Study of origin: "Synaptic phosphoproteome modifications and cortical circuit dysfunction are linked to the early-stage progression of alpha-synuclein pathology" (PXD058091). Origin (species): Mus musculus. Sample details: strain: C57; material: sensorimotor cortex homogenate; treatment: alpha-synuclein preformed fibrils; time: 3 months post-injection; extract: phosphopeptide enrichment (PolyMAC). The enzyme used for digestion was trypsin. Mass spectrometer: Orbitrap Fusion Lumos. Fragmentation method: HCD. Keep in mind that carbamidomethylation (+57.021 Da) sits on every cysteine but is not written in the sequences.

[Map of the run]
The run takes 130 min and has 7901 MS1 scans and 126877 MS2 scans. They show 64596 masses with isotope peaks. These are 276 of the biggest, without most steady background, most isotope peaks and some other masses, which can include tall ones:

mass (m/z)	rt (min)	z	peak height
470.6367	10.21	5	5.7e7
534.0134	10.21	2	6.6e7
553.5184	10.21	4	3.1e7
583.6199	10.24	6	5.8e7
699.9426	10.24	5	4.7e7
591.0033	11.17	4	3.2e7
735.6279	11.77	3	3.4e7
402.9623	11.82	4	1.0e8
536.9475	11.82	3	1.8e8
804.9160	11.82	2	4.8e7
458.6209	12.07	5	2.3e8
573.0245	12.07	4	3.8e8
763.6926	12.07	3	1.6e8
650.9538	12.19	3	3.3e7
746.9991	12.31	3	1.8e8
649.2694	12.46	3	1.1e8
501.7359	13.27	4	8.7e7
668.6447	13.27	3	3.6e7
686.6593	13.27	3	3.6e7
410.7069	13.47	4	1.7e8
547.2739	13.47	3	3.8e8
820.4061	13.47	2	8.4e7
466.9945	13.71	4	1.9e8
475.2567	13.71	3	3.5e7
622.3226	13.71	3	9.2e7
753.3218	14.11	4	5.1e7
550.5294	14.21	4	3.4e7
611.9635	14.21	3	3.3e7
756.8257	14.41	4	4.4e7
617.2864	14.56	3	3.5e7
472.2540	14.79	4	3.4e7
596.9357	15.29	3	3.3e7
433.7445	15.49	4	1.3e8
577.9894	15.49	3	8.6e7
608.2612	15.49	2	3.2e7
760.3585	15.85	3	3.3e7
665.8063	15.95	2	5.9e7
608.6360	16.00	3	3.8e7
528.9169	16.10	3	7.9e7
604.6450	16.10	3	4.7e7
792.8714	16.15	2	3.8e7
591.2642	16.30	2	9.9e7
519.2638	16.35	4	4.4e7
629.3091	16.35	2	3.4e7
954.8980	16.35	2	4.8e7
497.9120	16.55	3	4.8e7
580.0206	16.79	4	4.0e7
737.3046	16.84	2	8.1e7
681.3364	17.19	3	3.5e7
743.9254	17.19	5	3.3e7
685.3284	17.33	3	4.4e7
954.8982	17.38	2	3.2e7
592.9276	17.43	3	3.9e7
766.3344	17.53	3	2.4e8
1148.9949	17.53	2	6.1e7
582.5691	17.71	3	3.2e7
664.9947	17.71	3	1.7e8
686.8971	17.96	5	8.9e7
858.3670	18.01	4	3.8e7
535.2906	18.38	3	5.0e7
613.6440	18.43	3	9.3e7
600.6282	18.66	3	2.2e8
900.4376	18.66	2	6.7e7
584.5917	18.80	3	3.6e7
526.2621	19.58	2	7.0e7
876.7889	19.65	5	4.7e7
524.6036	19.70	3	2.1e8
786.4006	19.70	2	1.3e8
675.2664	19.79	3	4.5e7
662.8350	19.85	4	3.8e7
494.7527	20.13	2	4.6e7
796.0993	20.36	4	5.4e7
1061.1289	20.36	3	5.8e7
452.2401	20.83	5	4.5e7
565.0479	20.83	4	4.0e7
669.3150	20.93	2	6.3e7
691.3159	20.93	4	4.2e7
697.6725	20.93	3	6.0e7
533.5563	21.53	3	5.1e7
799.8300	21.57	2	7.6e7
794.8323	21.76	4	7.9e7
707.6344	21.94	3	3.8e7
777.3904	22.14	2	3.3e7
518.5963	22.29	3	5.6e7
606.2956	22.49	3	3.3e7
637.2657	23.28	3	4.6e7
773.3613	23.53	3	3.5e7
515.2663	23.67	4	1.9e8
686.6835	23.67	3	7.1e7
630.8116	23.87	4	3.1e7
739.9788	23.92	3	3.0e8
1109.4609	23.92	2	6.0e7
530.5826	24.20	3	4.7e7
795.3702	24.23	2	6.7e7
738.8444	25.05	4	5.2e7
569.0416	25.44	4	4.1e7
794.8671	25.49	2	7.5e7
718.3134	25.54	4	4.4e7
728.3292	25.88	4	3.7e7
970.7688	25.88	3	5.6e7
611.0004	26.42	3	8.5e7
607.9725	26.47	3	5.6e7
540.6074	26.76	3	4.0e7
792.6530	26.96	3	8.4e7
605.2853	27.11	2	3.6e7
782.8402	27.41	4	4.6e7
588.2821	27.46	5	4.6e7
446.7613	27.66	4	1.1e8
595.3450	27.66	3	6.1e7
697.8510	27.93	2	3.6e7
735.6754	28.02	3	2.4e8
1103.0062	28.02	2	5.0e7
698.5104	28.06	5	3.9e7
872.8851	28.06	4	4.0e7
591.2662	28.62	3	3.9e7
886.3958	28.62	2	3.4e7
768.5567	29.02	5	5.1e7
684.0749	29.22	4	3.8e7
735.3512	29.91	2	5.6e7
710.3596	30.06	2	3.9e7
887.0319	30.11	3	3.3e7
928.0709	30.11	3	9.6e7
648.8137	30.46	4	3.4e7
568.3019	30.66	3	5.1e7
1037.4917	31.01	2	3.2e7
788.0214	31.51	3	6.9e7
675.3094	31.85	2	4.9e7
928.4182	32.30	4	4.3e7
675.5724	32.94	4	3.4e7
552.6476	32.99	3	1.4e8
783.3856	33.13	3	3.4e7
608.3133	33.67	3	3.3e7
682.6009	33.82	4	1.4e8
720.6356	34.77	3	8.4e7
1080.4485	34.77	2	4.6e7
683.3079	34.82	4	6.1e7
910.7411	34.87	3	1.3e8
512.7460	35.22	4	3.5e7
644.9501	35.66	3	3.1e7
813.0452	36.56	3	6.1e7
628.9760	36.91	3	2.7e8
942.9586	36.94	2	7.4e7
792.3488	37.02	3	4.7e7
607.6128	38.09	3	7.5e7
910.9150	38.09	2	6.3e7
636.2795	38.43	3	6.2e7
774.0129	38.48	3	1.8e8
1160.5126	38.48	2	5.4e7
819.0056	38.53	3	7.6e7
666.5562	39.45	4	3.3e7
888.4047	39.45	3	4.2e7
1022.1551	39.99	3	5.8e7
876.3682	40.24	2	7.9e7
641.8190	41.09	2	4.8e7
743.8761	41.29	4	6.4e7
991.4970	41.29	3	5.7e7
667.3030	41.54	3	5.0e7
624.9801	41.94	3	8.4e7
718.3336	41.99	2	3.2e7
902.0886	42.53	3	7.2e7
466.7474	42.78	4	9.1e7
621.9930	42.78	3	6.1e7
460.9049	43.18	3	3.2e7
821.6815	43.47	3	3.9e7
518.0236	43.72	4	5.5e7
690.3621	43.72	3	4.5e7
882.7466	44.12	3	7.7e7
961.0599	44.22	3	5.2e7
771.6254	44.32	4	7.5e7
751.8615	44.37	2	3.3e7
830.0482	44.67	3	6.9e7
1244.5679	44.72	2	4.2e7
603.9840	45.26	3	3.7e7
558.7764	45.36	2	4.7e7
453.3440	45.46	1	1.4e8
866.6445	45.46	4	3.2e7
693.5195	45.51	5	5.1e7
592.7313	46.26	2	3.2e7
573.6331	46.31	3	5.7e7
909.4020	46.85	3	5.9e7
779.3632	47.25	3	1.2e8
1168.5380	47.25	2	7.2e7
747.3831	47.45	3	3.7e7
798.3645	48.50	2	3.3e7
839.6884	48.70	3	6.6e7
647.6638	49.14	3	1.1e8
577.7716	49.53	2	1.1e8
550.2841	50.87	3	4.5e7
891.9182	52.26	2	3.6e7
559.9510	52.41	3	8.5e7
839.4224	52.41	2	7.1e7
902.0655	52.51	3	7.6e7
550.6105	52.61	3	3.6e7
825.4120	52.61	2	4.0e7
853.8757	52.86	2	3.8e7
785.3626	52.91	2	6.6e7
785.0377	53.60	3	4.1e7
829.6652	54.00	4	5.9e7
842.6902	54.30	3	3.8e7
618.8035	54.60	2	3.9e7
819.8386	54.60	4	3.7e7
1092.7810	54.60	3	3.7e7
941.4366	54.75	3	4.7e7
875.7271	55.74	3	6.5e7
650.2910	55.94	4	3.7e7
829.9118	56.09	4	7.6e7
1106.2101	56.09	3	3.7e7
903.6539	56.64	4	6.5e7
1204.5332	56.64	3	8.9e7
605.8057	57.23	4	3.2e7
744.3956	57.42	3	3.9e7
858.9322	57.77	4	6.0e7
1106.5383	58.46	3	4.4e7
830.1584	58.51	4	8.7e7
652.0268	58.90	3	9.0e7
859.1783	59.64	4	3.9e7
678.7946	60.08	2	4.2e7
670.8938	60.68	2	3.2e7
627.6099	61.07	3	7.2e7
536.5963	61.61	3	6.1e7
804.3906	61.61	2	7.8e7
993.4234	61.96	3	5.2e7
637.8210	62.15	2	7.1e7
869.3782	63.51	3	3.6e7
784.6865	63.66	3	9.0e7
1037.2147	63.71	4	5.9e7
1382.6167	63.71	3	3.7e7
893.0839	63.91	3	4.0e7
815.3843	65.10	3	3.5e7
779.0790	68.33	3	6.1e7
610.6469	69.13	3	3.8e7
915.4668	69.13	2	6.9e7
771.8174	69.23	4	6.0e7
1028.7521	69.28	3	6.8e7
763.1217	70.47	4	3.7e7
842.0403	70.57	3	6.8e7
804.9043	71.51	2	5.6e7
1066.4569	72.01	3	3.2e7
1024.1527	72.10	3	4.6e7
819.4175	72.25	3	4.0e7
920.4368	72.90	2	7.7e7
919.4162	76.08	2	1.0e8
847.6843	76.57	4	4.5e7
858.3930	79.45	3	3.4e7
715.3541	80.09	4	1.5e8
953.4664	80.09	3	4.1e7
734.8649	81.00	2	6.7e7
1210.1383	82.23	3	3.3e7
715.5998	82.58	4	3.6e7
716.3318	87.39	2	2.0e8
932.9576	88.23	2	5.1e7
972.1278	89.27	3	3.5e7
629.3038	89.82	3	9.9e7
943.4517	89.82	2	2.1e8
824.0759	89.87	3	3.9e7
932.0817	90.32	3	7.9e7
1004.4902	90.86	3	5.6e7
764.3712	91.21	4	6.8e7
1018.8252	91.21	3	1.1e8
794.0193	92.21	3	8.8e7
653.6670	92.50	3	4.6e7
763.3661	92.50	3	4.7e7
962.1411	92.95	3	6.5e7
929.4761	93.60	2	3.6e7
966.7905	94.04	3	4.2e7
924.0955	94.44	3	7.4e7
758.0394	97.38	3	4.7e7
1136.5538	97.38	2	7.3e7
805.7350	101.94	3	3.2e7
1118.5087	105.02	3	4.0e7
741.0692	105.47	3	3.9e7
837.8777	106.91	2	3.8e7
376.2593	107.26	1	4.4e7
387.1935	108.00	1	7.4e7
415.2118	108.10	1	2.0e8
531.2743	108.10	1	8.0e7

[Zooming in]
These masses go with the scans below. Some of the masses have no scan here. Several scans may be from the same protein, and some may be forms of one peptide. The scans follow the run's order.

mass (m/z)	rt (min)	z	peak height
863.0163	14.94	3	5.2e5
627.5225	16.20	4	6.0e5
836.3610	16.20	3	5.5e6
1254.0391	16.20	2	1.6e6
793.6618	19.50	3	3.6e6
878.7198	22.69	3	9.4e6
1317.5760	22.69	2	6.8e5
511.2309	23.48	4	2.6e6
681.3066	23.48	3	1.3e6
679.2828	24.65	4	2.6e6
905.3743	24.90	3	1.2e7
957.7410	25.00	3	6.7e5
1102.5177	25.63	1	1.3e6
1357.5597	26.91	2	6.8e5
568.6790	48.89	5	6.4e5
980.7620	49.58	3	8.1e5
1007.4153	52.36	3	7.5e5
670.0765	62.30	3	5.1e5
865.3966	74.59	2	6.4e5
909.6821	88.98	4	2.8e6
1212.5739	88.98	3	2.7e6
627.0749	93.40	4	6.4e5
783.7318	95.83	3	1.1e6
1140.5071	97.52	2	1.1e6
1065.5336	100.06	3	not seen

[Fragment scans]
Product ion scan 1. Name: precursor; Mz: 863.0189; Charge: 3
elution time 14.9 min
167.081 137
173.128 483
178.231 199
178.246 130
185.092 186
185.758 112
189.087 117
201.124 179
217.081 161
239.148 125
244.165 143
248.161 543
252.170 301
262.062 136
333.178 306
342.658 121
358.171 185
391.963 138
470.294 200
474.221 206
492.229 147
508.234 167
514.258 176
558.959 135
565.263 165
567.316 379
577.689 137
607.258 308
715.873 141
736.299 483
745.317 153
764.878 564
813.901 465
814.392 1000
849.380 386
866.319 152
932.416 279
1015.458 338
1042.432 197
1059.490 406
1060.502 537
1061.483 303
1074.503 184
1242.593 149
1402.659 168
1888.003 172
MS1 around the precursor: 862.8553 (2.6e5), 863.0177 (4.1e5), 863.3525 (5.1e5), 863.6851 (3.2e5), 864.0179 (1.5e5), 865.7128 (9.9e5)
Fragment matches: 248.161 [y2+], 492.229 [y4+], 607.258 [y5+], 736.299 [y6+], 849.380 [y7+], 358.171 [b3+], 514.258 [b5+], 1074.503 [b10+], 474.221 [y4-H2O+], 932.416 [y8-H3PO4+]
Best candidate: KNDGVKESSES(ph)TNTT(ph)IEDEDTK [unlikely]; or KNDGVKESSEST(ph)NTT(ph)IEDEDTK [unlikely]; or KNDGVKESSES(ph)TNT(ph)TIEDEDTK [unlikely]; or KNDGVKESSES(ph)T(ph)NTTIEDEDTK [unlikely]
From: Calcium/calmodulin-dependent protein kinase type II subunit alpha (Camk2a, P11798), if the peptide is right

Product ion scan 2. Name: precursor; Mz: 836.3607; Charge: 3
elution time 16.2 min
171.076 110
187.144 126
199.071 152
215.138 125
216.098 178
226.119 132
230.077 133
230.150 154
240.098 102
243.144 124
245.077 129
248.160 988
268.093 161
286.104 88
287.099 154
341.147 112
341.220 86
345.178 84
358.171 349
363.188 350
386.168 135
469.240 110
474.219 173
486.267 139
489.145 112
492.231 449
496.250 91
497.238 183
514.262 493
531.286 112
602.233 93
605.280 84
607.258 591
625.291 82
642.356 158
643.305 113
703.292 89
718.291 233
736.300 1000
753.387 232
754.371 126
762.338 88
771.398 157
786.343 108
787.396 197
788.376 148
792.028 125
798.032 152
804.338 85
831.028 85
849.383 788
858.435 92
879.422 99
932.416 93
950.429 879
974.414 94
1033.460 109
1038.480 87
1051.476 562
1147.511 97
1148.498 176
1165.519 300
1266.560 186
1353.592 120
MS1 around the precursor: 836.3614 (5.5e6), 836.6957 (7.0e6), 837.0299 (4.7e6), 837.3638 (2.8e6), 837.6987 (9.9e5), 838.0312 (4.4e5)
Fragment matches: 248.160 [y2+], 363.188 [y3+], 492.231 [y4+], 607.258 [y5+], 736.300 [y6+], 849.383 [y7+], 950.429 [y8+], 1051.476 [y9+], 1165.519 [y10+], 1266.560 [y11+], 1353.592 [y12+], 243.144 [b2+], 358.171 [b3+], 514.262 [b5+], 642.356 [b6+], 771.398 [b7+], 858.435 [b8+], 230.150 [y2-H2O+], 345.178 [y3-H2O+], 474.219 [y4-H2O+], 718.291 [y6-H2O+], 932.416 [y8-H2O+], 1033.460 [y9-H2O+], 1147.511 [y10-H2O+], 1148.498 [y10-NH3+], 226.119 [b2-NH3+], 341.147 [b3-NH3+], 171.076 [b3-NH3++], 496.250 [b5-H2O+], 497.238 [b5-NH3+], 753.387 [b7-H2O+], 754.371 [b7-NH3+], 486.267 [a5+], 187.144 [internal TI-CO], 215.138 [internal TI], 216.098 [internal TN], 230.077 [internal ND], 245.077 [internal ED], 287.099 [internal NDG], 386.168 [internal NDGV], 489.145 [internal EDED]
Best candidate: KNDGVKESS(ph)ESTNTTIEDEDTK [likely]; or KNDGVKES(ph)SESTNTTIEDEDTK [unlikely]; or KNDGVKESSES(ph)TNTTIEDEDTK [unlikely]
From: Calcium/calmodulin-dependent protein kinase type II subunit alpha (Camk2a, P11798)

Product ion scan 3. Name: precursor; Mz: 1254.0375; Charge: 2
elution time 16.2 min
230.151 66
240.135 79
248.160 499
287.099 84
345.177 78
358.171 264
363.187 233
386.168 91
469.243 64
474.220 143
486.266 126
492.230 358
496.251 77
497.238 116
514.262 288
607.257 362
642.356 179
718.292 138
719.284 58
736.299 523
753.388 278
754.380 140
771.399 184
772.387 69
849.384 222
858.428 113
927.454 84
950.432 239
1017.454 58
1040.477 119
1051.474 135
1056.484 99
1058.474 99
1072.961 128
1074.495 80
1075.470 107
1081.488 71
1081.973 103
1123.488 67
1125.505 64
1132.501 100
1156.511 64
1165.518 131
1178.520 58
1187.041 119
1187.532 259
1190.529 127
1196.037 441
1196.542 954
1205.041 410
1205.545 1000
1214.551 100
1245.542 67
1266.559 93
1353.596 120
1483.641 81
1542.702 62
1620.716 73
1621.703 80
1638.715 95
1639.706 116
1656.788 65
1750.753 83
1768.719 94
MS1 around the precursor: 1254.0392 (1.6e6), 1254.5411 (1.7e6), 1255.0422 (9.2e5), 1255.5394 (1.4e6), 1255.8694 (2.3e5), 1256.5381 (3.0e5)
Fragment matches: 248.160 [y2+], 363.187 [y3+], 492.230 [y4+], 607.257 [y5+], 736.299 [y6+], 849.384 [y7+], 950.432 [y8+], 1051.474 [y9+], 1165.518 [y10+], 1266.559 [y11+], 1353.596 [y12+], 358.171 [b3+], 514.262 [b5+], 642.356 [b6+], 771.399 [b7+], 858.428 [b8+], 230.151 [y2-H2O+], 345.177 [y3-H2O+], 474.220 [y4-H2O+], 718.292 [y6-H2O+], 496.251 [b5-H2O+], 497.238 [b5-NH3+], 753.388 [b7-H2O+], 754.380 [b7-NH3+], 927.454 [b9-H3PO4+], 486.266 [a5+], 1205.041 [precursor-H3PO4++], 287.099 [internal NDG], 386.168 [internal NDGV], 1205.545 [precursor-H3PO4++ 13C]
Best candidate: KNDGVKESS(ph)ESTNTTIEDEDTK [probable]; or KNDGVKESSES(ph)TNTTIEDEDTK [unlikely]
From: Calcium/calmodulin-dependent protein kinase type II subunit alpha (Camk2a, P11798)

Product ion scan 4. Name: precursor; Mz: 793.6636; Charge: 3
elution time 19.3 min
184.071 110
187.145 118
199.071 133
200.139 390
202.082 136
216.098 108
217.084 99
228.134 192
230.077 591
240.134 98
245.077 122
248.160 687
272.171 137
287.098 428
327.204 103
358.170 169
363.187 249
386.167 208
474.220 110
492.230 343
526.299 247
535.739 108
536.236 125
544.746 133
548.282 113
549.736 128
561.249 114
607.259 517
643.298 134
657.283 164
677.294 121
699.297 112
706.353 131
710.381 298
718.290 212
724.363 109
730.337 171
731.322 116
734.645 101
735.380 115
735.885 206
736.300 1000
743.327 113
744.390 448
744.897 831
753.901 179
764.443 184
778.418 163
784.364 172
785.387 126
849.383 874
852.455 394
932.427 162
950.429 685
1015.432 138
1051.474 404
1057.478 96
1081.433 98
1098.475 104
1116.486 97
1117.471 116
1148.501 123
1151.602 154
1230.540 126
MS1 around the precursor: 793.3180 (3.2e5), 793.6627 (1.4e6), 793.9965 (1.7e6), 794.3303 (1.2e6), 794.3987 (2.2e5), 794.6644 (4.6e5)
Against scan 3, this peptide measures about 128.09 Da lighter. Shared peaks include scan 3's y2+, y3+, y4+, y5+, y6+, y7+, y8+ and y9+. Shifted by that mass: that scan's b3+ to 230.077 (b2+ here), b5+ to 386.167 (b4+ here), b7+ to 643.298 (b6+ here), b8+ to 730.337 (b7+ here).
Fragment matches: 248.160 [y2+], 363.187 [y3+], 492.230 [y4+], 607.259 [y5+], 736.300 [y6+], 849.383 [y7+], 950.429 [y8+], 1051.474 [y9+], 230.077 [b2+], 287.098 [b3+], 386.167 [b4+], 643.298 [b6+], 730.337 [b7+], 474.220 [y4-H2O+], 718.290 [y6-H2O+], 932.427 [y8-H2O+], 1148.501 [y10-NH3+], 1015.432 [b10-H3PO4+], 1116.486 [b11-H3PO4+], 202.082 [a2+], 358.170 [a4+], 199.071 [internal ES-H2O], 216.098 [internal TN], 217.084 [internal ES], 245.077 [internal ED]
Best candidate: NDGVKESS(ph)ESTNTTIEDEDTK [likely]; or NDGVKESSES(ph)TNTTIEDEDTK [unlikely]
From: Calcium/calmodulin-dependent protein kinase type II subunit alpha (Camk2a, P11798)

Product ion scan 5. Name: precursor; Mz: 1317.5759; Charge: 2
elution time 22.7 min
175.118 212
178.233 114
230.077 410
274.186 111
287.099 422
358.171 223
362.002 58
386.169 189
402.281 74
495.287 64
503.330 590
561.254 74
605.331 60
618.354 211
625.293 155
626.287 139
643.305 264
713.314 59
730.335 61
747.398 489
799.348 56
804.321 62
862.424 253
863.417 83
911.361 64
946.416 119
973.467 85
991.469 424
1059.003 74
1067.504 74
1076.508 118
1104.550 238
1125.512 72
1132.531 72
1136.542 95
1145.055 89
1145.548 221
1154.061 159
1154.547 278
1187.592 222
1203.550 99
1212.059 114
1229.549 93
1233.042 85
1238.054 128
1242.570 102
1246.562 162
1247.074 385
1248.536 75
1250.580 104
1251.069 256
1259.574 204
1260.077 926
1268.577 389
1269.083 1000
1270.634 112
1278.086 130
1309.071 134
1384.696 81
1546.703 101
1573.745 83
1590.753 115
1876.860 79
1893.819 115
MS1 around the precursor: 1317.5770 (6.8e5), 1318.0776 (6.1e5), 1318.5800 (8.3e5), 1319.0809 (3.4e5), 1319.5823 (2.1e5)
Fragment matches: 175.118 [y1+], 274.186 [y2+], 402.281 [y3+], 503.330 [y4+], 618.354 [y5+], 747.398 [y6+], 862.424 [y7+], 991.469 [y8+], 1104.550 [y9+], 230.077 [b2+], 287.099 [b3+], 386.169 [b4+], 643.305 [b6+], 730.335 [b7+], 946.416 [b9+], 1248.536 [b12+], 1187.592 [y10-H3PO4+], 1590.753 [y14-H3PO4+], 1154.061 [y21-H3PO4++], 625.293 [b6-H2O+], 713.314 [b7-NH3+], 799.348 [b8-H2O+], 358.171 [a4+], 1268.577 [precursor-H3PO4++], 1309.071 [precursor-NH3++], 1269.083 [precursor-H3PO4++ 13C]
Best candidate: NDGVKESSESTNTT(ph)IEDEDTKVR [likely]; or NDGVKESSESTNT(ph)TIEDEDTKVR [unlikely]
From: Calcium/calmodulin-dependent protein kinase type II subunit alpha (Camk2a, P11798)

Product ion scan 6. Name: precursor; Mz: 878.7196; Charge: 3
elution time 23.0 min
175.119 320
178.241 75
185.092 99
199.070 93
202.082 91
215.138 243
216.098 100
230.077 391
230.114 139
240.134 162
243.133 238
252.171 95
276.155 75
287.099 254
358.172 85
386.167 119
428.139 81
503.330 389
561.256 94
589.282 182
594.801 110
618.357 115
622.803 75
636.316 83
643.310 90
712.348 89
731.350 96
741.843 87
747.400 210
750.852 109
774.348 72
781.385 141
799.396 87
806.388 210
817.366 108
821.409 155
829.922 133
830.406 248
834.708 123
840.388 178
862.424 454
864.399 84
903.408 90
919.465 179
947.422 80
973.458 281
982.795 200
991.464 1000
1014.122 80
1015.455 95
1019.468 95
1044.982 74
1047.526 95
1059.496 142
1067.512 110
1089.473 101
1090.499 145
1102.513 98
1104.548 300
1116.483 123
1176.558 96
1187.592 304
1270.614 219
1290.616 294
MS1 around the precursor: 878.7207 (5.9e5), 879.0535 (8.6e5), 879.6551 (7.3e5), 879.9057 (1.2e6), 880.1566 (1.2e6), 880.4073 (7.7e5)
Fragment matches: 175.119 [y1+], 503.330 [y4+], 252.171 [y4++], 618.357 [y5+], 747.400 [y6+], 862.424 [y7+], 991.464 [y8+], 1104.548 [y9+], 230.077 [b2+], 287.099 [b3+], 386.167 [b4+], 643.310 [b6+], 817.366 [b8+], 973.458 [y8-H2O+], 1187.592 [y10-H3PO4+], 1116.483 [b11-H2O+], 202.082 [a2+], 358.172 [a4+], 215.138 [internal IE-CO], 216.098 [internal TN], 243.133 [internal IE]
Best candidate: NDGVKESSESTNTT(ph)IEDEDTKVR [unlikely]; or NDGVKESSES(ph)TNTTIEDEDTKVR [unlikely]; or NDGVKESSESTNT(ph)TIEDEDTKVR [unlikely]; or NDGVKESSEST(ph)NTTIEDEDTKVR [unlikely]
From: Calcium/calmodulin-dependent protein kinase type II subunit alpha (Camk2a, P11798)

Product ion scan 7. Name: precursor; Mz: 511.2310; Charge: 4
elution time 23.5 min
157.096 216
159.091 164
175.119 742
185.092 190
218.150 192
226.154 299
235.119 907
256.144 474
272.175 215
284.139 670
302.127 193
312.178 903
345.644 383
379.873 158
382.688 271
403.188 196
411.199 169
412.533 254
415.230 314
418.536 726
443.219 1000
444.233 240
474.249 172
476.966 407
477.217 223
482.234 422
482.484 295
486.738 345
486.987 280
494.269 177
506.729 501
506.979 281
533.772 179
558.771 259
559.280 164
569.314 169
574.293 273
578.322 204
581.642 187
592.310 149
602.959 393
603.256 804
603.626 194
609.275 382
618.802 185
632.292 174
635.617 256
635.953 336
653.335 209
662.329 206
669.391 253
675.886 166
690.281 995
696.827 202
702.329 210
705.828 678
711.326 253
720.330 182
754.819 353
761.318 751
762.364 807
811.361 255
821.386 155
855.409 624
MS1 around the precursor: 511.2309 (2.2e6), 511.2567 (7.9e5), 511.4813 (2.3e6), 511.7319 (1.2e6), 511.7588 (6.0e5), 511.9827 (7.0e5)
Fragment matches: 175.119 [y1+], 312.178 [y2+], 443.219 [y3+], 603.256 [y4+], 302.127 [y4++], 690.281 [y5+], 345.644 [y5++], 761.318 [y6+], 754.819 [y12++], 811.361 [y13++], 635.617 [y15+++], 476.966 [y15++++], 235.119 [b2+], 720.330 [b12++], 705.828 [y12-H3PO4++], 762.364 [y13-H3PO4++], 855.409 [y14-H3PO4++], 403.188 [b3-H2O+], 592.310 [b10-H3PO4++], 632.292 [b10-H2O++], 711.326 [b12-H2O++], 486.738 [precursor-H3PO4++++], 506.729 [precursor-H2O++++], 506.979 [precursor-NH3++++], 256.144 [internal PW-CO], 284.139 [internal PW], 159.091 [immonium W], 477.217 [y15++++ 13C], 486.987 [precursor-H3PO4++++ 13C], 635.953 [y15+++ 13C]
Best candidate: HPWISHRS(ph)TVASCMHR [possible]; or HPWISHRST(ph)VASCMHR [unlikely]; or HPWIS(ph)HRSTVASCMHR [unlikely]
From: Calcium/calmodulin-dependent protein kinase type II subunit alpha (Camk2a, P11798)

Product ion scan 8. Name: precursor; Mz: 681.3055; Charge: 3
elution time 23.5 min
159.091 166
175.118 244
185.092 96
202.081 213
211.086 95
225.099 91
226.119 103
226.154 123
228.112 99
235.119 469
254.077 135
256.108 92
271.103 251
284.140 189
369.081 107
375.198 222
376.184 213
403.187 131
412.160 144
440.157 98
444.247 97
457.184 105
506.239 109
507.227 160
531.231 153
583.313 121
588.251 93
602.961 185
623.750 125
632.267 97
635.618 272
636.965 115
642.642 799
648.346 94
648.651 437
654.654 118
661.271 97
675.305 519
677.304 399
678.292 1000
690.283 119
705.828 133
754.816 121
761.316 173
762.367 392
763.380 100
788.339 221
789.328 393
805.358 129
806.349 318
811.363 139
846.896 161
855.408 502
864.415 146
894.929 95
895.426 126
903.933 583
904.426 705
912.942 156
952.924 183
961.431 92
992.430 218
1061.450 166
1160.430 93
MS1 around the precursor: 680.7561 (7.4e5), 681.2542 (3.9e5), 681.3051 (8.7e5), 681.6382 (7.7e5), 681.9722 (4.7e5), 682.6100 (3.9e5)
Fragment matches: 175.118 [y1+], 690.283 [y5+], 761.316 [y6+], 961.431 [y8+], 754.816 [y12++], 811.363 [y13++], 952.924 [y15++], 635.618 [y15+++], 235.119 [b2+], 705.828 [y12-H3PO4++], 762.367 [y13-H3PO4++], 855.408 [y14-H3PO4++], 903.933 [y15-H3PO4++], 403.187 [b3-H2O+], 648.651 [precursor-H3PO4+++], 675.305 [precursor-H2O+++], 159.091 [immonium W]
Best candidate: HPWISHRS(ph)TVASCMHR [possible]; or HPWIS(ph)HRSTVASCMHR [possible]
From: Calcium/calmodulin-dependent protein kinase type II subunit alpha (Camk2a, P11798)

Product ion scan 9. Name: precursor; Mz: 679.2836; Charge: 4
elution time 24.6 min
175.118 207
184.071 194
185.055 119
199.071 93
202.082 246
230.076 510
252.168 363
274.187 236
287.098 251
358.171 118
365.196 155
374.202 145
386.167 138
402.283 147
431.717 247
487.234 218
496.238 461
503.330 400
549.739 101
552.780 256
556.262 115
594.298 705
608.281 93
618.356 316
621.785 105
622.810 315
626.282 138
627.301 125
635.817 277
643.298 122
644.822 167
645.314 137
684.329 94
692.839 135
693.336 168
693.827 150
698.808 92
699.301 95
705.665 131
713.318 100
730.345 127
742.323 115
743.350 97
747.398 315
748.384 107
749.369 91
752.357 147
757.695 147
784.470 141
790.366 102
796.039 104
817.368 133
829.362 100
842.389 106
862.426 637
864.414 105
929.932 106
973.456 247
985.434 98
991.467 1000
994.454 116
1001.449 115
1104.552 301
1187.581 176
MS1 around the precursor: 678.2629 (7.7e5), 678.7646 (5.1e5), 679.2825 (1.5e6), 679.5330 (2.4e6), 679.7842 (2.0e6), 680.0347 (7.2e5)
Fragment matches: 175.118 [y1+], 274.187 [y2+], 402.283 [y3+], 503.330 [y4+], 252.168 [y4++], 618.356 [y5+], 747.398 [y6+], 374.202 [y6++], 862.426 [y7+], 431.717 [y7++], 991.467 [y8+], 496.238 [y8++], 1104.552 [y9+], 552.780 [y9++], 230.076 [b2+], 287.098 [b3+], 386.167 [b4+], 643.298 [b6+], 817.368 [b8+], 365.196 [y6-H2O++], 973.456 [y8-H2O+], 487.234 [y8-H2O++], 1187.581 [y10-H3PO4+], 594.298 [y10-H3PO4++], 644.822 [y11-H3PO4++], 742.323 [y12-NH3++], 626.282 [b6-NH3+], 202.082 [a2+], 358.171 [a4+]
Best candidate: NDGVKESSES(ph)TNTT(ph)IEDEDTKVR [possible]; or NDGVKESSES(ph)TNT(ph)TIEDEDTKVR [unlikely]; or NDGVKESSEST(ph)NTT(ph)IEDEDTKVR [unlikely]; or NDGVKESS(ph)ESTNTT(ph)IEDEDTKVR [unlikely]
From: Calcium/calmodulin-dependent protein kinase type II subunit alpha (Camk2a, P11798)

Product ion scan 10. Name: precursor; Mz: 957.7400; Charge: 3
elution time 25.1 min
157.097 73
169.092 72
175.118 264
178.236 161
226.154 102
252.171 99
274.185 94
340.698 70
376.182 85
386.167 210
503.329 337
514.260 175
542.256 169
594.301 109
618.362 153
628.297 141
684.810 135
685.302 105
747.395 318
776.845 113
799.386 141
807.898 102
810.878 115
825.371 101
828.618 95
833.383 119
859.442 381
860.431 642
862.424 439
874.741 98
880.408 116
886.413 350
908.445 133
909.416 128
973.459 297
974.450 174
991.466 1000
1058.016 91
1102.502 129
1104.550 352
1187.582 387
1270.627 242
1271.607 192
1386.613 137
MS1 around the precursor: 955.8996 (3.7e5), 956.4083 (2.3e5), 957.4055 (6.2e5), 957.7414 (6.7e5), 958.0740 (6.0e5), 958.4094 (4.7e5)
Fragment matches: -
Best candidate: unknown

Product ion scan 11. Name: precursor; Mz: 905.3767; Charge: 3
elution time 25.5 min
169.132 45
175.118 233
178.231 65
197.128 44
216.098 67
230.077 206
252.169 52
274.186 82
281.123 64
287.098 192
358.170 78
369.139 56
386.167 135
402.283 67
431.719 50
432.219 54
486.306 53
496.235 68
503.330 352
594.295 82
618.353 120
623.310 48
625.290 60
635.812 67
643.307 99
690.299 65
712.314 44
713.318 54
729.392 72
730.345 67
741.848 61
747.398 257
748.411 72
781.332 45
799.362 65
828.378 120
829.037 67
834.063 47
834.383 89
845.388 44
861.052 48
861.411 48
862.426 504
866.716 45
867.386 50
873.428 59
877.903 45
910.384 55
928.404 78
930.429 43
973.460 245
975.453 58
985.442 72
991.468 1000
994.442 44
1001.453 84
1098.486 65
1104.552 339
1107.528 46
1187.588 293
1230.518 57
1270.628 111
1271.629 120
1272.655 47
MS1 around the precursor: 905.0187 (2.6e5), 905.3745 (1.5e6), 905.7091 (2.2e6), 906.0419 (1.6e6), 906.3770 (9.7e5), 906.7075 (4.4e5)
Fragment matches: 175.118 [y1+], 274.186 [y2+], 402.283 [y3+], 503.330 [y4+], 252.169 [y4++], 618.353 [y5+], 747.398 [y6+], 862.426 [y7+], 431.719 [y7++], 991.468 [y8+], 496.235 [y8++], 1104.552 [y9+], 230.077 [b2+], 287.098 [b3+], 386.167 [b4+], 643.307 [b6+], 730.345 [b7+], 486.306 [y4-NH3+], 729.392 [y6-H2O+], 845.388 [y7-NH3+], 973.460 [y8-H2O+], 1187.588 [y10-H3PO4+], 594.295 [y10-H3PO4++], 369.139 [b4-NH3+], 625.290 [b6-H2O+], 712.314 [b7-H2O+], 713.318 [b7-NH3+], 799.362 [b8-H3PO4+], 928.404 [b9-H3PO4+], 1230.518 [b12-H3PO4+], 358.170 [a4+], 216.098 [internal TN], 432.219 [y7++ 13C]
Best candidate: NDGVKESS(ph)ESTNTT(ph)IEDEDTKVR [possible]; or NDGVKESSES(ph)TNTT(ph)IEDEDTKVR [unlikely]; or NDGVKES(ph)SESTNTT(ph)IEDEDTKVR [unlikely]; or NDGVKESSEST(ph)NTT(ph)IEDEDTKVR [unlikely]
From: Calcium/calmodulin-dependent protein kinase type II subunit alpha (Camk2a, P11798), if the peptide is right

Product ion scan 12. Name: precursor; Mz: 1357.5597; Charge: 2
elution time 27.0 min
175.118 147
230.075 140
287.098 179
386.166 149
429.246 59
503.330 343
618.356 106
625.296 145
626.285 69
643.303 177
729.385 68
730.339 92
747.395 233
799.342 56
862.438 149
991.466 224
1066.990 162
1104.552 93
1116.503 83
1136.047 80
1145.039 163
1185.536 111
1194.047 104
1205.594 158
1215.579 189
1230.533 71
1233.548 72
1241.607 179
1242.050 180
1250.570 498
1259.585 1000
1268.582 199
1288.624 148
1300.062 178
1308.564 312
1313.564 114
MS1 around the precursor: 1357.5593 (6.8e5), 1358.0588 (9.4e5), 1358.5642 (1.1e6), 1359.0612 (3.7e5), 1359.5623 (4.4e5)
Fragment matches: 175.118 [y1+], 503.330 [y4+], 618.356 [y5+], 747.395 [y6+], 991.466 [y8+], 1104.552 [y9+], 1205.594 [y10+], 230.075 [b2+], 287.098 [b3+], 386.166 [b4+], 643.303 [b6+], 730.339 [b7+], 729.385 [y6-H2O+], 1288.624 [y11-H2O+], 625.296 [b6-H2O+], 626.285 [b6-NH3+], 1308.564 [precursor-H3PO4++]
Best candidate: NDGVKESS(ph)ES(ph)TNTTIEDEDTKVR [unlikely]; or NDGVKESS(ph)ESTNT(ph)TIEDEDTKVR [unlikely]; or NDGVKESS(ph)EST(ph)NTTIEDEDTKVR [unlikely]; or NDGVKESSES(ph)TNT(ph)TIEDEDTKVR [unlikely]
From: Calcium/calmodulin-dependent protein kinase type II subunit alpha (Camk2a, P11798), if the peptide is right

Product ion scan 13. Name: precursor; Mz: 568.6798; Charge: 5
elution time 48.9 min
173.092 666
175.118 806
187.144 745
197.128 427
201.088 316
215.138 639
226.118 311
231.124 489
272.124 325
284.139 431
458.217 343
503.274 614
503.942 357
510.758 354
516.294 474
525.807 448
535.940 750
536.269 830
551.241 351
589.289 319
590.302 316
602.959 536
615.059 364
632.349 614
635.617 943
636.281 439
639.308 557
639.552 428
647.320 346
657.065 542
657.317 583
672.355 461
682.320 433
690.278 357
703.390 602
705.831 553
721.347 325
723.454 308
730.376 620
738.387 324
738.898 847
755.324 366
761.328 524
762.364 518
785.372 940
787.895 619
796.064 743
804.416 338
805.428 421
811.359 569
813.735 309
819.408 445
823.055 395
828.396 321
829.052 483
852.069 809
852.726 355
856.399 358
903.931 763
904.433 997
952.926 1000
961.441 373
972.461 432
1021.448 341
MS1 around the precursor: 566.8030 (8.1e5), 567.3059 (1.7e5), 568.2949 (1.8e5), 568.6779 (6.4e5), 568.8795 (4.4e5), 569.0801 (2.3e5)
Fragment matches: 175.118 [y1+], 690.278 [y5+], 761.328 [y6+], 961.441 [y8+], 811.359 [y13++], 952.926 [y15++], 635.617 [y15+++], 1021.448 [y16++], 785.372 [y19+++], 828.396 [y20+++], 852.069 [y21+++], 215.138 [b2+], 705.831 [y12-H3PO4++], 762.364 [y13-H3PO4++], 903.931 [y15-H3PO4++], 972.461 [y16-H3PO4++], 197.128 [b2-H2O+], 187.144 [a2+], 272.124 [internal AAE], 904.433 [y15-H3PO4++ 13C]
Best candidate: ITAAEALKHPWISHRS(ph)TVASCMHR [possible]; or ITAAEALKHPWISHRST(ph)VASCMHR [unlikely]; or ITAAEALKHPWIS(ph)HRSTVASCMHR [unlikely]
From: Calcium/calmodulin-dependent protein kinase type II subunit alpha (Camk2a, P11798)

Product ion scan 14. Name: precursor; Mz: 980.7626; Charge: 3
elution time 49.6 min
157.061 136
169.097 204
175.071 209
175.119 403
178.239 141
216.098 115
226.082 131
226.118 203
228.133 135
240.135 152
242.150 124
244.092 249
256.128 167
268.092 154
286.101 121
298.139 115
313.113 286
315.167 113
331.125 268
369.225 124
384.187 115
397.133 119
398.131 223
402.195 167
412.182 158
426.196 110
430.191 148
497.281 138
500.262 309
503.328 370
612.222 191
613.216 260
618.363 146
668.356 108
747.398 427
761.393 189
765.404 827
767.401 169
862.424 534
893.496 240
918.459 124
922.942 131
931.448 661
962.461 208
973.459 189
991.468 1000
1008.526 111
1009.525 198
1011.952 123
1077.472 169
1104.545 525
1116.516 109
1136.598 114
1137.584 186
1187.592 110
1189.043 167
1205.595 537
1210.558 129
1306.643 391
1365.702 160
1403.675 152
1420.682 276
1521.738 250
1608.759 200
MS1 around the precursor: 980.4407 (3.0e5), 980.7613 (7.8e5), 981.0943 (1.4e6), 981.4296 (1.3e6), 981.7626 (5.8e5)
Fragment matches: 175.119 [y1+], 503.328 [y4+], 618.363 [y5+], 747.398 [y6+], 862.424 [y7+], 991.468 [y8+], 1104.545 [y9+], 1205.595 [y10+], 1306.643 [y11+], 1420.682 [y12+], 1521.738 [y13+], 1608.759 [y14+], 175.071 [b2+], 973.459 [y8-H2O+], 1187.592 [y10-H2O+], 1403.675 [y12-NH3+], 1011.952 [y18-H3PO4++], 1077.472 [y19-H3PO4++], 157.061 [b2-H2O+], 244.092 [b3-H2O+], 331.125 [b4-H2O+], 430.191 [b5-H2O+], 216.098 [internal TN], 228.133 [internal VQ], 242.150 [internal QL], 315.167 [internal SVQ], 402.195 [internal SSVQ]
Best candidate: SSSSVQLMES(ph)SESTNTTIEDEDTKVR [possible]; or SSSSVQLMESS(ph)ESTNTTIEDEDTKVR [unlikely]
From: a variant or close relative of Calcium/calmodulin-dependent protein kinase type II subunit alpha (Camk2a, P11798)

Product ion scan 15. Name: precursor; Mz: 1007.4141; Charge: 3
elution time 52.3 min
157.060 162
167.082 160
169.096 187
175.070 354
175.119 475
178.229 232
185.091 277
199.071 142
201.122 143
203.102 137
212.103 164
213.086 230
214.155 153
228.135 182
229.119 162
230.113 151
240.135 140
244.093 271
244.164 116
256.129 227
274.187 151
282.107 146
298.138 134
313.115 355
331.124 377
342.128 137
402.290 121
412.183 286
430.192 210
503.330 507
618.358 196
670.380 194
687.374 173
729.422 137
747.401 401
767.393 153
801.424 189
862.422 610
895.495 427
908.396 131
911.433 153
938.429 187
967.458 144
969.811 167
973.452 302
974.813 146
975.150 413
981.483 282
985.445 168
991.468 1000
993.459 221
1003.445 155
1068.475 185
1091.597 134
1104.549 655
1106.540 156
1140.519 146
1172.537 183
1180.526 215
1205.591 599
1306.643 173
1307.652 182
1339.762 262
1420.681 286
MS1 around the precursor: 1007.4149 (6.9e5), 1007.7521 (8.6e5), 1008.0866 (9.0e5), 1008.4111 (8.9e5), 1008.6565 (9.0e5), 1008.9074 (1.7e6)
Fragment matches: 175.119 [y1+], 274.187 [y2+], 503.330 [y4+], 618.358 [y5+], 747.401 [y6+], 862.422 [y7+], 991.468 [y8+], 1104.549 [y9+], 1205.591 [y10+], 1306.643 [y11+], 1420.681 [y12+], 175.070 [b2+], 973.452 [y8-H2O+], 157.060 [b2-H2O+], 244.093 [b3-H2O+], 331.124 [b4-H2O+], 430.192 [b5-H2O+], 185.091 [internal TT-H2O], 203.102 [internal TT], 228.135 [internal VQ], 1307.652 [y11+ 13C]
Best candidate: SSSSVQLMES(ph)S(ph)ESTNTTIEDEDTKVR [unlikely]; or SSSSVQLMES(ph)SES(ph)TNTTIEDEDTKVR [unlikely]; or SSSSVQLMESS(ph)ES(ph)TNTTIEDEDTKVR [unlikely]; or SSS(ph)SVQLMES(ph)SESTNTTIEDEDTKVR [unlikely]
From: a variant or close relative of Calcium/calmodulin-dependent protein kinase type II subunit alpha (Camk2a, P11798), if the peptide is right

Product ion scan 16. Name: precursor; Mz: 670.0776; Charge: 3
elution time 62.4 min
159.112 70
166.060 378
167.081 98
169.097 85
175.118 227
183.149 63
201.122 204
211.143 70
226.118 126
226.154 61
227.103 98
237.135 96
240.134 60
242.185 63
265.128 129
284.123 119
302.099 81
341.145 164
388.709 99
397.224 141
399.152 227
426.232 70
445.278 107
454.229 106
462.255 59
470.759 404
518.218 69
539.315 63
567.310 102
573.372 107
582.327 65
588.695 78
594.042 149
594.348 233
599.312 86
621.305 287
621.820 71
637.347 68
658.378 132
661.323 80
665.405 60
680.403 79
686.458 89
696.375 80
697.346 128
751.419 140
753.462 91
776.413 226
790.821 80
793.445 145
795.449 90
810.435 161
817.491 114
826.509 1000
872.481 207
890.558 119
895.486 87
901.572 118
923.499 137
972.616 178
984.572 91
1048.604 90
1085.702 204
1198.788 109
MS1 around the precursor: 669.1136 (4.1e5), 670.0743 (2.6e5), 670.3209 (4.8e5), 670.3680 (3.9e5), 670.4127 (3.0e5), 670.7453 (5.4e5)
Fragment matches: 159.112 [y3++], 445.278 [y5+], 573.372 [y6+], 686.458 [y7+], 901.572 [y9+], 972.616 [y10+], 1085.702 [y11+], 1198.788 [y12+], 826.509 [y16++], 890.558 [y17++], 594.042 [y17+++], 697.346 [b6+], 810.435 [b7+], 462.255 [b8++], 817.491 [y16-H2O++], 201.122 [a2+], 341.145 [internal PEN], 454.229 [internal PENL], 567.310 [internal PENLL]
Best candidate: DLKPENLLLASKLKGAAVK [confident]
From: Calcium/calmodulin-dependent protein kinase type II subunit alpha (Camk2a, P11798)

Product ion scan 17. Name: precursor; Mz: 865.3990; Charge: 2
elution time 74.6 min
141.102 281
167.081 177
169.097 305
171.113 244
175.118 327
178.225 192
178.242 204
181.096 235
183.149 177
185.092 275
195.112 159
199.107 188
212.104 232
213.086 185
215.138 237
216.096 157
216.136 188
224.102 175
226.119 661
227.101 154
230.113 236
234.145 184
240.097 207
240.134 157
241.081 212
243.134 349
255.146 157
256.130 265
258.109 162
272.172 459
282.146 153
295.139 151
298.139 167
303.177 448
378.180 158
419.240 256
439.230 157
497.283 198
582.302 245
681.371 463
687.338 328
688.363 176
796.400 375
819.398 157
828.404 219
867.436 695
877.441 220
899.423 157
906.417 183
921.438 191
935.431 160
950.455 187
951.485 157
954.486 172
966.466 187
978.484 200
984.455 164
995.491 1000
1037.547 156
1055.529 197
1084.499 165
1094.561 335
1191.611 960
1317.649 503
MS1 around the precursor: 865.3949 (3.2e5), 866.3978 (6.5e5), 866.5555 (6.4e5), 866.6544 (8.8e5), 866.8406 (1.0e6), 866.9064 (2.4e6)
Fragment matches: 175.118 [y1+], 272.172 [y2+], 419.240 [y3+], 582.302 [y4+], 681.371 [y5+], 796.400 [y6+], 867.436 [y7+], 995.491 [y8+], 1094.561 [y9+], 1191.611 [y10+], 255.146 [y2-NH3+], 1317.649 [y12-H3PO4+], 298.139 [b3-NH3+]
Best candidate: NSLGS(ph)PVQADVYFPR [confident]
From: Galectin-related protein (Lgalsl, Q8VED9)

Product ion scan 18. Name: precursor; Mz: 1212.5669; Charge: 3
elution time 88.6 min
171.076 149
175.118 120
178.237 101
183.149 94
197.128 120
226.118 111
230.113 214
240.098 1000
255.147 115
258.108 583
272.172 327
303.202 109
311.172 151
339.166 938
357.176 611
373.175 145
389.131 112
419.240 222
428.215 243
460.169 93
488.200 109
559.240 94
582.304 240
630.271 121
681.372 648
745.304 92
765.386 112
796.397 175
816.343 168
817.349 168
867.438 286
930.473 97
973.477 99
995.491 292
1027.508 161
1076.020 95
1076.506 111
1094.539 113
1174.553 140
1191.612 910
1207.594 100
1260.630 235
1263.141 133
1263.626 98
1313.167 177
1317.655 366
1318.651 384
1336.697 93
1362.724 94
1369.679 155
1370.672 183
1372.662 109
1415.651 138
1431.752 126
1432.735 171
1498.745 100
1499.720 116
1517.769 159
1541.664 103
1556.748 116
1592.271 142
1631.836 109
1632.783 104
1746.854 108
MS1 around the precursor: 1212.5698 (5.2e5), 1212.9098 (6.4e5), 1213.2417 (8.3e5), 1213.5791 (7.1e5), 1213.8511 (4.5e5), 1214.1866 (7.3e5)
Compared with scan 17, this peptide measures about 1905.90 Da heavier. Shared peaks include that scan's y2+, y3+, y4+, y5+, y6+, y7+, y8+ and y10+.
Fragment matches: 175.118 [y1+], 272.172 [y2+], 419.240 [y3+], 582.304 [y4+], 681.372 [y5+], 796.397 [y6+], 867.438 [y7+], 995.491 [y8+], 1191.612 [y10+], 1415.651 [y12+], 1076.020 [y19++], 171.076 [b2+], 258.108 [b3+], 357.176 [b4+], 428.215 [b5+], 630.271 [b7+], 745.304 [b8+], 816.343 [b9+], 1370.672 [b14+], 255.147 [y2-NH3+], 1260.630 [y11-H3PO4+], 1317.655 [y12-H3PO4+], 1517.769 [y14-H3PO4+], 1631.836 [y15-H3PO4+], 240.098 [b3-H2O+], 339.166 [b4-H2O+], 230.113 [a3+], 197.128 [internal PV], 373.175 [internal SVAD], 389.131 [internal ADSD], 817.349 [b9+ 13C], 1318.651 [y12-H3PO4+ 13C]
Best candidate: (ac)-AGSVADSDAVVKLDDGHLNNSLGS(ph)PVQADVYFPR [probable]
From: Galectin-related protein (Lgalsl, Q8VED9)

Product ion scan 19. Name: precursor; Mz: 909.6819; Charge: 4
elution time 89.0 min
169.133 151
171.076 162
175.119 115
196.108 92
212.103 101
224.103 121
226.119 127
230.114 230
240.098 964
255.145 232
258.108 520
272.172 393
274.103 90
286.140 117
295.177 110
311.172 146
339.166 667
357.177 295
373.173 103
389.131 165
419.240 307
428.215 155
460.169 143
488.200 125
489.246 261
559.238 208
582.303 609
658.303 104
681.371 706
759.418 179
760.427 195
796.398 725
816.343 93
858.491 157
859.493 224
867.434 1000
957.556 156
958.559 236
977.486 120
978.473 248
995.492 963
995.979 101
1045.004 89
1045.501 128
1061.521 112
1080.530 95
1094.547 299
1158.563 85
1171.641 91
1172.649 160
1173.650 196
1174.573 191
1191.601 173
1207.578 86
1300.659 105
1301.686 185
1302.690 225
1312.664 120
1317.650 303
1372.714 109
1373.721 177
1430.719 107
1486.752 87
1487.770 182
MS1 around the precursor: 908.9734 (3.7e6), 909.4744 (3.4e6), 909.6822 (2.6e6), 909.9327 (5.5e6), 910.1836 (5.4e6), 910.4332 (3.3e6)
Same neutral mass as scan 18, at another charge and at about the same time. The peaks in common include that scan's y1+, y2+, y3+, y4+, y5+, y6+, y7+ and y8+.
Fragment matches: 175.119 [y1+], 272.172 [y2+], 419.240 [y3+], 582.303 [y4+], 681.371 [y5+], 796.398 [y6+], 867.434 [y7+], 995.492 [y8+], 171.076 [b2+], 258.108 [b3+], 357.177 [b4+], 428.215 [b5+], 816.343 [b9+], 255.145 [y2-NH3+], 977.486 [y8-H2O+], 978.473 [y8-NH3+], 489.246 [y8-H2O++], 1317.650 [y12-H3PO4+], 240.098 [b3-H2O+], 339.166 [b4-H2O+], 1045.501 [b21-H2O++], 230.114 [a3+], 274.103 [internal ADS], 286.140 [internal VAD], 373.173 [internal SVAD], 389.131 [internal ADSD]
Best candidate: (ac)-AGSVADSDAVVKLDDGHLNNSLGS(ph)PVQADVYFPR [probable]; or (ac)-AGSVADSDAVVKLDDGHLNNS(ph)LGSPVQADVYFPR [unlikely]; or (ac)-AGSVADS(ph)DAVVKLDDGHLNNSLGSPVQADVYFPR [unlikely]
From: Galectin-related protein (Lgalsl, Q8VED9)

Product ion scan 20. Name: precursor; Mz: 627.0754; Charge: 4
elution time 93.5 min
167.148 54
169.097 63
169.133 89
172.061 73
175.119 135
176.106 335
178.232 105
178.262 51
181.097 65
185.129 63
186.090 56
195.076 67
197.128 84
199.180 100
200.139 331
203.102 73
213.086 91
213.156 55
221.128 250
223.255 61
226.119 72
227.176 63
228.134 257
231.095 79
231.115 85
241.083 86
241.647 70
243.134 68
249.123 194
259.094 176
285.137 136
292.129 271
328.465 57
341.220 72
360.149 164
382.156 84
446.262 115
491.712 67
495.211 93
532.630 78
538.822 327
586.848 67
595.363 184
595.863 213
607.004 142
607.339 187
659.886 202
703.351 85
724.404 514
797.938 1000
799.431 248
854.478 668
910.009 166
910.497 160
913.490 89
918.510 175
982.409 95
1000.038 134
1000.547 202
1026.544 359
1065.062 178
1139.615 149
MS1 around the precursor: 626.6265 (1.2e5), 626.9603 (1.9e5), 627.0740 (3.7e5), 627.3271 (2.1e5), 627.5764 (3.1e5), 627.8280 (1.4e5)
Fragment matches: 175.119 [y1+], 446.262 [y8++], 538.822 [y10++], 595.363 [y11++], 659.886 [y12++], 724.404 [y13++], 797.938 [y14++], 854.478 [y15++], 918.510 [y16++], 1000.038 [y17++], 249.123 [b2+], 586.848 [y11-NH3++], 231.115 [b2-H2O+], 221.128 [a2+], 241.083 [internal EE-H2O], 243.134 [internal EL], 259.094 [internal EE], 292.129 [internal YQ], 595.863 [y11++ 13C], 1000.547 [y17++ 13C]
Best candidate: FTEEYQLFEELGKGAFSVVRR [confident]
From: Calcium/calmodulin-dependent protein kinase type II subunit alpha (Camk2a, P11798)

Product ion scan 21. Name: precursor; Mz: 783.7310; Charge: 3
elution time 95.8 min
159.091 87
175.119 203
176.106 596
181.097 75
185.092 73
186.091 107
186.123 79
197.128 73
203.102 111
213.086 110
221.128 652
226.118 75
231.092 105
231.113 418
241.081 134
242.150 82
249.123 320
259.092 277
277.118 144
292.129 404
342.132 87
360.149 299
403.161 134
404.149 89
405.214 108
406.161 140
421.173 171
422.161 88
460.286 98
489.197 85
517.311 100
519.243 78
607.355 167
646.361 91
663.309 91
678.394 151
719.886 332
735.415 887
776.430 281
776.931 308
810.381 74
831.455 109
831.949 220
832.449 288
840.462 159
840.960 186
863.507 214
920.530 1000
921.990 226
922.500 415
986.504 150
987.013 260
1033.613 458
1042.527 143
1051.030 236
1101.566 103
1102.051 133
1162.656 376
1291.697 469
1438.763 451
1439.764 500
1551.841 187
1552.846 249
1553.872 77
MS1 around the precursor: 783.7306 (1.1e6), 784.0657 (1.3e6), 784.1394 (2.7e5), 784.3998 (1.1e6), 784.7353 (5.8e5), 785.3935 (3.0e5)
Relative to scan 20, the neutral mass is about 156.10 Da lighter. The peaks in common include scan 20's b2+ and y1+. Shifted by that mass, divided by the ion's charge: that scan's y11++ to 517.311 (y10++ here), y14++ to 719.886 (y13++ here), y15++ to 776.430 (y14++ here), y16++ to 840.462 (y15++ here), y17++ to 921.990 (y16++ here).
Fragment matches: 175.119 [y1+], 460.286 [y4+], 607.355 [y5+], 678.394 [y6+], 735.415 [y7+], 863.507 [y8+], 920.530 [y9+], 1033.613 [y10+], 517.311 [y10++], 1162.656 [y11+], 1291.697 [y12+], 1438.763 [y13+], 719.886 [y13++], 1551.841 [y14+], 776.430 [y14++], 840.462 [y15++], 921.990 [y16++], 986.504 [y17++], 1051.030 [y18++], 249.123 [b2+], 831.455 [y15-H2O++], 831.949 [y15-NH3++], 1042.527 [y18-NH3++], 231.113 [b2-H2O+], 489.197 [b4-H2O+], 221.128 [a2+], 186.123 [internal GK], 241.081 [internal EE-H2O], 242.150 [internal QL], 259.092 [internal EE], 277.118 [internal FE], 292.129 [internal YQ], 403.161 [internal EYQ-H2O], 405.214 [internal YQL], 406.161 [internal FEE], 421.173 [internal EYQ], 519.243 [internal LFEE], 776.931 [y14++ 13C], 832.449 [y15-NH3++ 13C], 840.960 [y15++ 13C], 987.013 [y17++ 13C], 1439.764 [y13+ 13C], 1552.846 [y14+ 13C]
Best candidate: FTEEYQLFEELGKGAFSVVR [confident]
From: Calcium/calmodulin-dependent protein kinase type II subunit alpha (Camk2a, P11798)

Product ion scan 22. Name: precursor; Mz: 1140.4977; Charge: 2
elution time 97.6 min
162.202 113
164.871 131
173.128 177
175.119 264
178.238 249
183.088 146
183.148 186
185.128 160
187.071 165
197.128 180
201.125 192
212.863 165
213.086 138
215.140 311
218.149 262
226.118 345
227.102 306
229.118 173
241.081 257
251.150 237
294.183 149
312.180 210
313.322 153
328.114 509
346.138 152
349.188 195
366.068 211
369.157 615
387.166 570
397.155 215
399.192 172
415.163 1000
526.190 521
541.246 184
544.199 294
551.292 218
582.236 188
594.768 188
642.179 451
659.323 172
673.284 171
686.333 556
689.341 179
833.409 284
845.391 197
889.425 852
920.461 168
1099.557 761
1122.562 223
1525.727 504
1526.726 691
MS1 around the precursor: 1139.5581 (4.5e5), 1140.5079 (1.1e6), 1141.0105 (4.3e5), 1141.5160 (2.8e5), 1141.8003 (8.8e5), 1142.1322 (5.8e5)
Fragment matches: 218.149 [y2+], 349.188 [y3+], 889.425 [y8+], 1099.557 [y10+], 1525.727 [y14+], 366.068 [b3+], 642.179 [b5+], 201.125 [y2-NH3+], 415.163 [b4-H3PO4+], 544.199 [b5-H3PO4+], 226.118 [internal PAG], 328.114 [internal PDD], 1526.726 [y14+ 13C]
Best candidate: (pyro)-QSS(ph)FEIPDDVPLPAGWEMAK [possible]; or (pyro)-QS(ph)SFEIPDDVPLPAGWEMAK [unlikely]
From: Transcriptional coactivator YAP1 (Yap1, P46938)

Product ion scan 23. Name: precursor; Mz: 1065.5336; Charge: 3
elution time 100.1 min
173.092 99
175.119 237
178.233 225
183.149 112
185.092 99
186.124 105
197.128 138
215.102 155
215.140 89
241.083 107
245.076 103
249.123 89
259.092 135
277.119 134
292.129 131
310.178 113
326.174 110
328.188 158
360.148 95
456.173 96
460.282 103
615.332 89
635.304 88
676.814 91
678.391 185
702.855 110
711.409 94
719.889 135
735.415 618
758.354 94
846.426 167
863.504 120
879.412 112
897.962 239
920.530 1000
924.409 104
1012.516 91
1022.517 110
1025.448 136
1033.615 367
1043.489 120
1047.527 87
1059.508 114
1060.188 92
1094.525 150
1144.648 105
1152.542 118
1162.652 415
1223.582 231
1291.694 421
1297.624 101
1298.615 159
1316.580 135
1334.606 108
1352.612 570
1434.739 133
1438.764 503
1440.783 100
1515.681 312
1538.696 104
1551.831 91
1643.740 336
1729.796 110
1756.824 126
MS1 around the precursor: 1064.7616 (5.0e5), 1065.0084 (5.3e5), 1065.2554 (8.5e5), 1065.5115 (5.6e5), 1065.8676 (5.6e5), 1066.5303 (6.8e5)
Relative to scan 21, this peptide measures about 845.41 Da heavier. Shared peaks include that scan's y8+, y9+, y10+, y11+, y12+, y13+, y13++ and y14+. Moved by the same mass: scan 21's b2+ to 1094.525 (b9+ here).
Fragment matches: 175.119 [y1+], 460.282 [y4+], 678.391 [y6+], 735.415 [y7+], 863.504 [y8+], 920.530 [y9+], 1033.615 [y10+], 1162.652 [y11+], 1291.694 [y12+], 1438.764 [y13+], 719.889 [y13++], 1551.831 [y14+], 215.102 [b2+], 328.188 [b3+], 846.426 [b7+], 1094.525 [b9+], 1223.582 [b10+], 1352.612 [b11+], 676.814 [b11++], 1515.681 [b12+], 758.354 [b12++], 1643.740 [b13+], 1756.824 [b14+], 1144.648 [y11-H2O+], 310.178 [b3-H2O+], 1334.606 [b11-H2O+], 1059.508 [precursor-H2O+++], 186.124 [internal GK], 197.128 [internal TI-H2O], 215.140 [internal TI], 241.083 [internal EE-H2O], 249.123 [internal FT], 259.092 [internal EE], 277.119 [internal FE], 292.129 [internal YQ]
Best candidate: (ac)-ATITCTRFTEEYQLFEELGKGAFSVVR [confident]
From: Calcium/calmodulin-dependent protein kinase type II subunit alpha (Camk2a, P11798)

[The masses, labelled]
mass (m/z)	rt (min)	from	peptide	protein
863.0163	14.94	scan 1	KNDGVKESSES(ph)TNTT(ph)IEDEDTK (only a guess)	Camk2a, if the peptide is right
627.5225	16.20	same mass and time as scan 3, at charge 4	KNDGVKESS(ph)ESTNTTIEDEDTK (site uncertain)	Camk2a
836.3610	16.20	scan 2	KNDGVKESS(ph)ESTNTTIEDEDTK (site uncertain)	Camk2a
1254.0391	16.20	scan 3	KNDGVKESS(ph)ESTNTTIEDEDTK (site uncertain)	Camk2a
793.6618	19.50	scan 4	NDGVKESS(ph)ESTNTTIEDEDTK (site uncertain)	Camk2a
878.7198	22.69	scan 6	NDGVKESSESTNTT(ph)IEDEDTKVR (site uncertain)	Camk2a
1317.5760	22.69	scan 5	NDGVKESSESTNTT(ph)IEDEDTKVR (site uncertain)	Camk2a
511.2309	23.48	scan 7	HPWISHRS(ph)TVASCMHR (site uncertain)	Camk2a
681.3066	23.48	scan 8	HPWISHRS(ph)TVASCMHR (site uncertain)	Camk2a
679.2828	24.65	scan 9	NDGVKESSES(ph)TNTT(ph)IEDEDTKVR (site uncertain)	Camk2a
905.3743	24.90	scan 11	NDGVKESS(ph)ESTNTT(ph)IEDEDTKVR (only a guess)	Camk2a, if the peptide is right
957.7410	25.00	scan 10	no label	-
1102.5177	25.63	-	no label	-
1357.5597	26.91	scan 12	NDGVKESS(ph)ES(ph)TNTTIEDEDTKVR (only a guess)	Camk2a, if the peptide is right
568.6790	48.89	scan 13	ITAAEALKHPWISHRS(ph)TVASCMHR (site uncertain)	Camk2a
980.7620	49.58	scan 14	SSSSVQLMES(ph)SESTNTTIEDEDTKVR (site uncertain)	a variant or close relative of Camk2a
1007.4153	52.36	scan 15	SSSSVQLMES(ph)S(ph)ESTNTTIEDEDTKVR (only a guess)	a variant or close relative of Camk2a, if the peptide is right
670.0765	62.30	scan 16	DLKPENLLLASKLKGAAVK	Camk2a
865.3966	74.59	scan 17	NSLGS(ph)PVQADVYFPR	Lgalsl
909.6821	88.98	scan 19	(ac)-AGSVADSDAVVKLDDGHLNNSLGS(ph)PVQADVYFPR (site uncertain)	Lgalsl
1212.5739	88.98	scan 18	(ac)-AGSVADSDAVVKLDDGHLNNSLGS(ph)PVQADVYFPR	Lgalsl
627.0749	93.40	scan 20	FTEEYQLFEELGKGAFSVVRR	Camk2a
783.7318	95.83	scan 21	FTEEYQLFEELGKGAFSVVR	Camk2a
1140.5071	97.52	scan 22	(pyro)-QSS(ph)FEIPDDVPLPAGWEMAK (site uncertain)	Yap1
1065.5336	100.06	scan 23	(ac)-ATITCTRFTEEYQLFEELGKGAFSVVR	Camk2a

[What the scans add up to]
- Scans 2, 3, 4, 5, 6, 7, 8, 9, 13, 14, 16, 20, 21 and 23: 10 peptides of Calcium/calmodulin-dependent protein kinase type II subunit alpha (Camk2a, P11798) or of its close relatives. Scans 1, 11, 12 and 15 may belong here too.
- Scans 17, 18 and 19: 2 peptides of Galectin-related protein (Lgalsl, Q8VED9). These scans cover residues 2-35 of its 172 residues.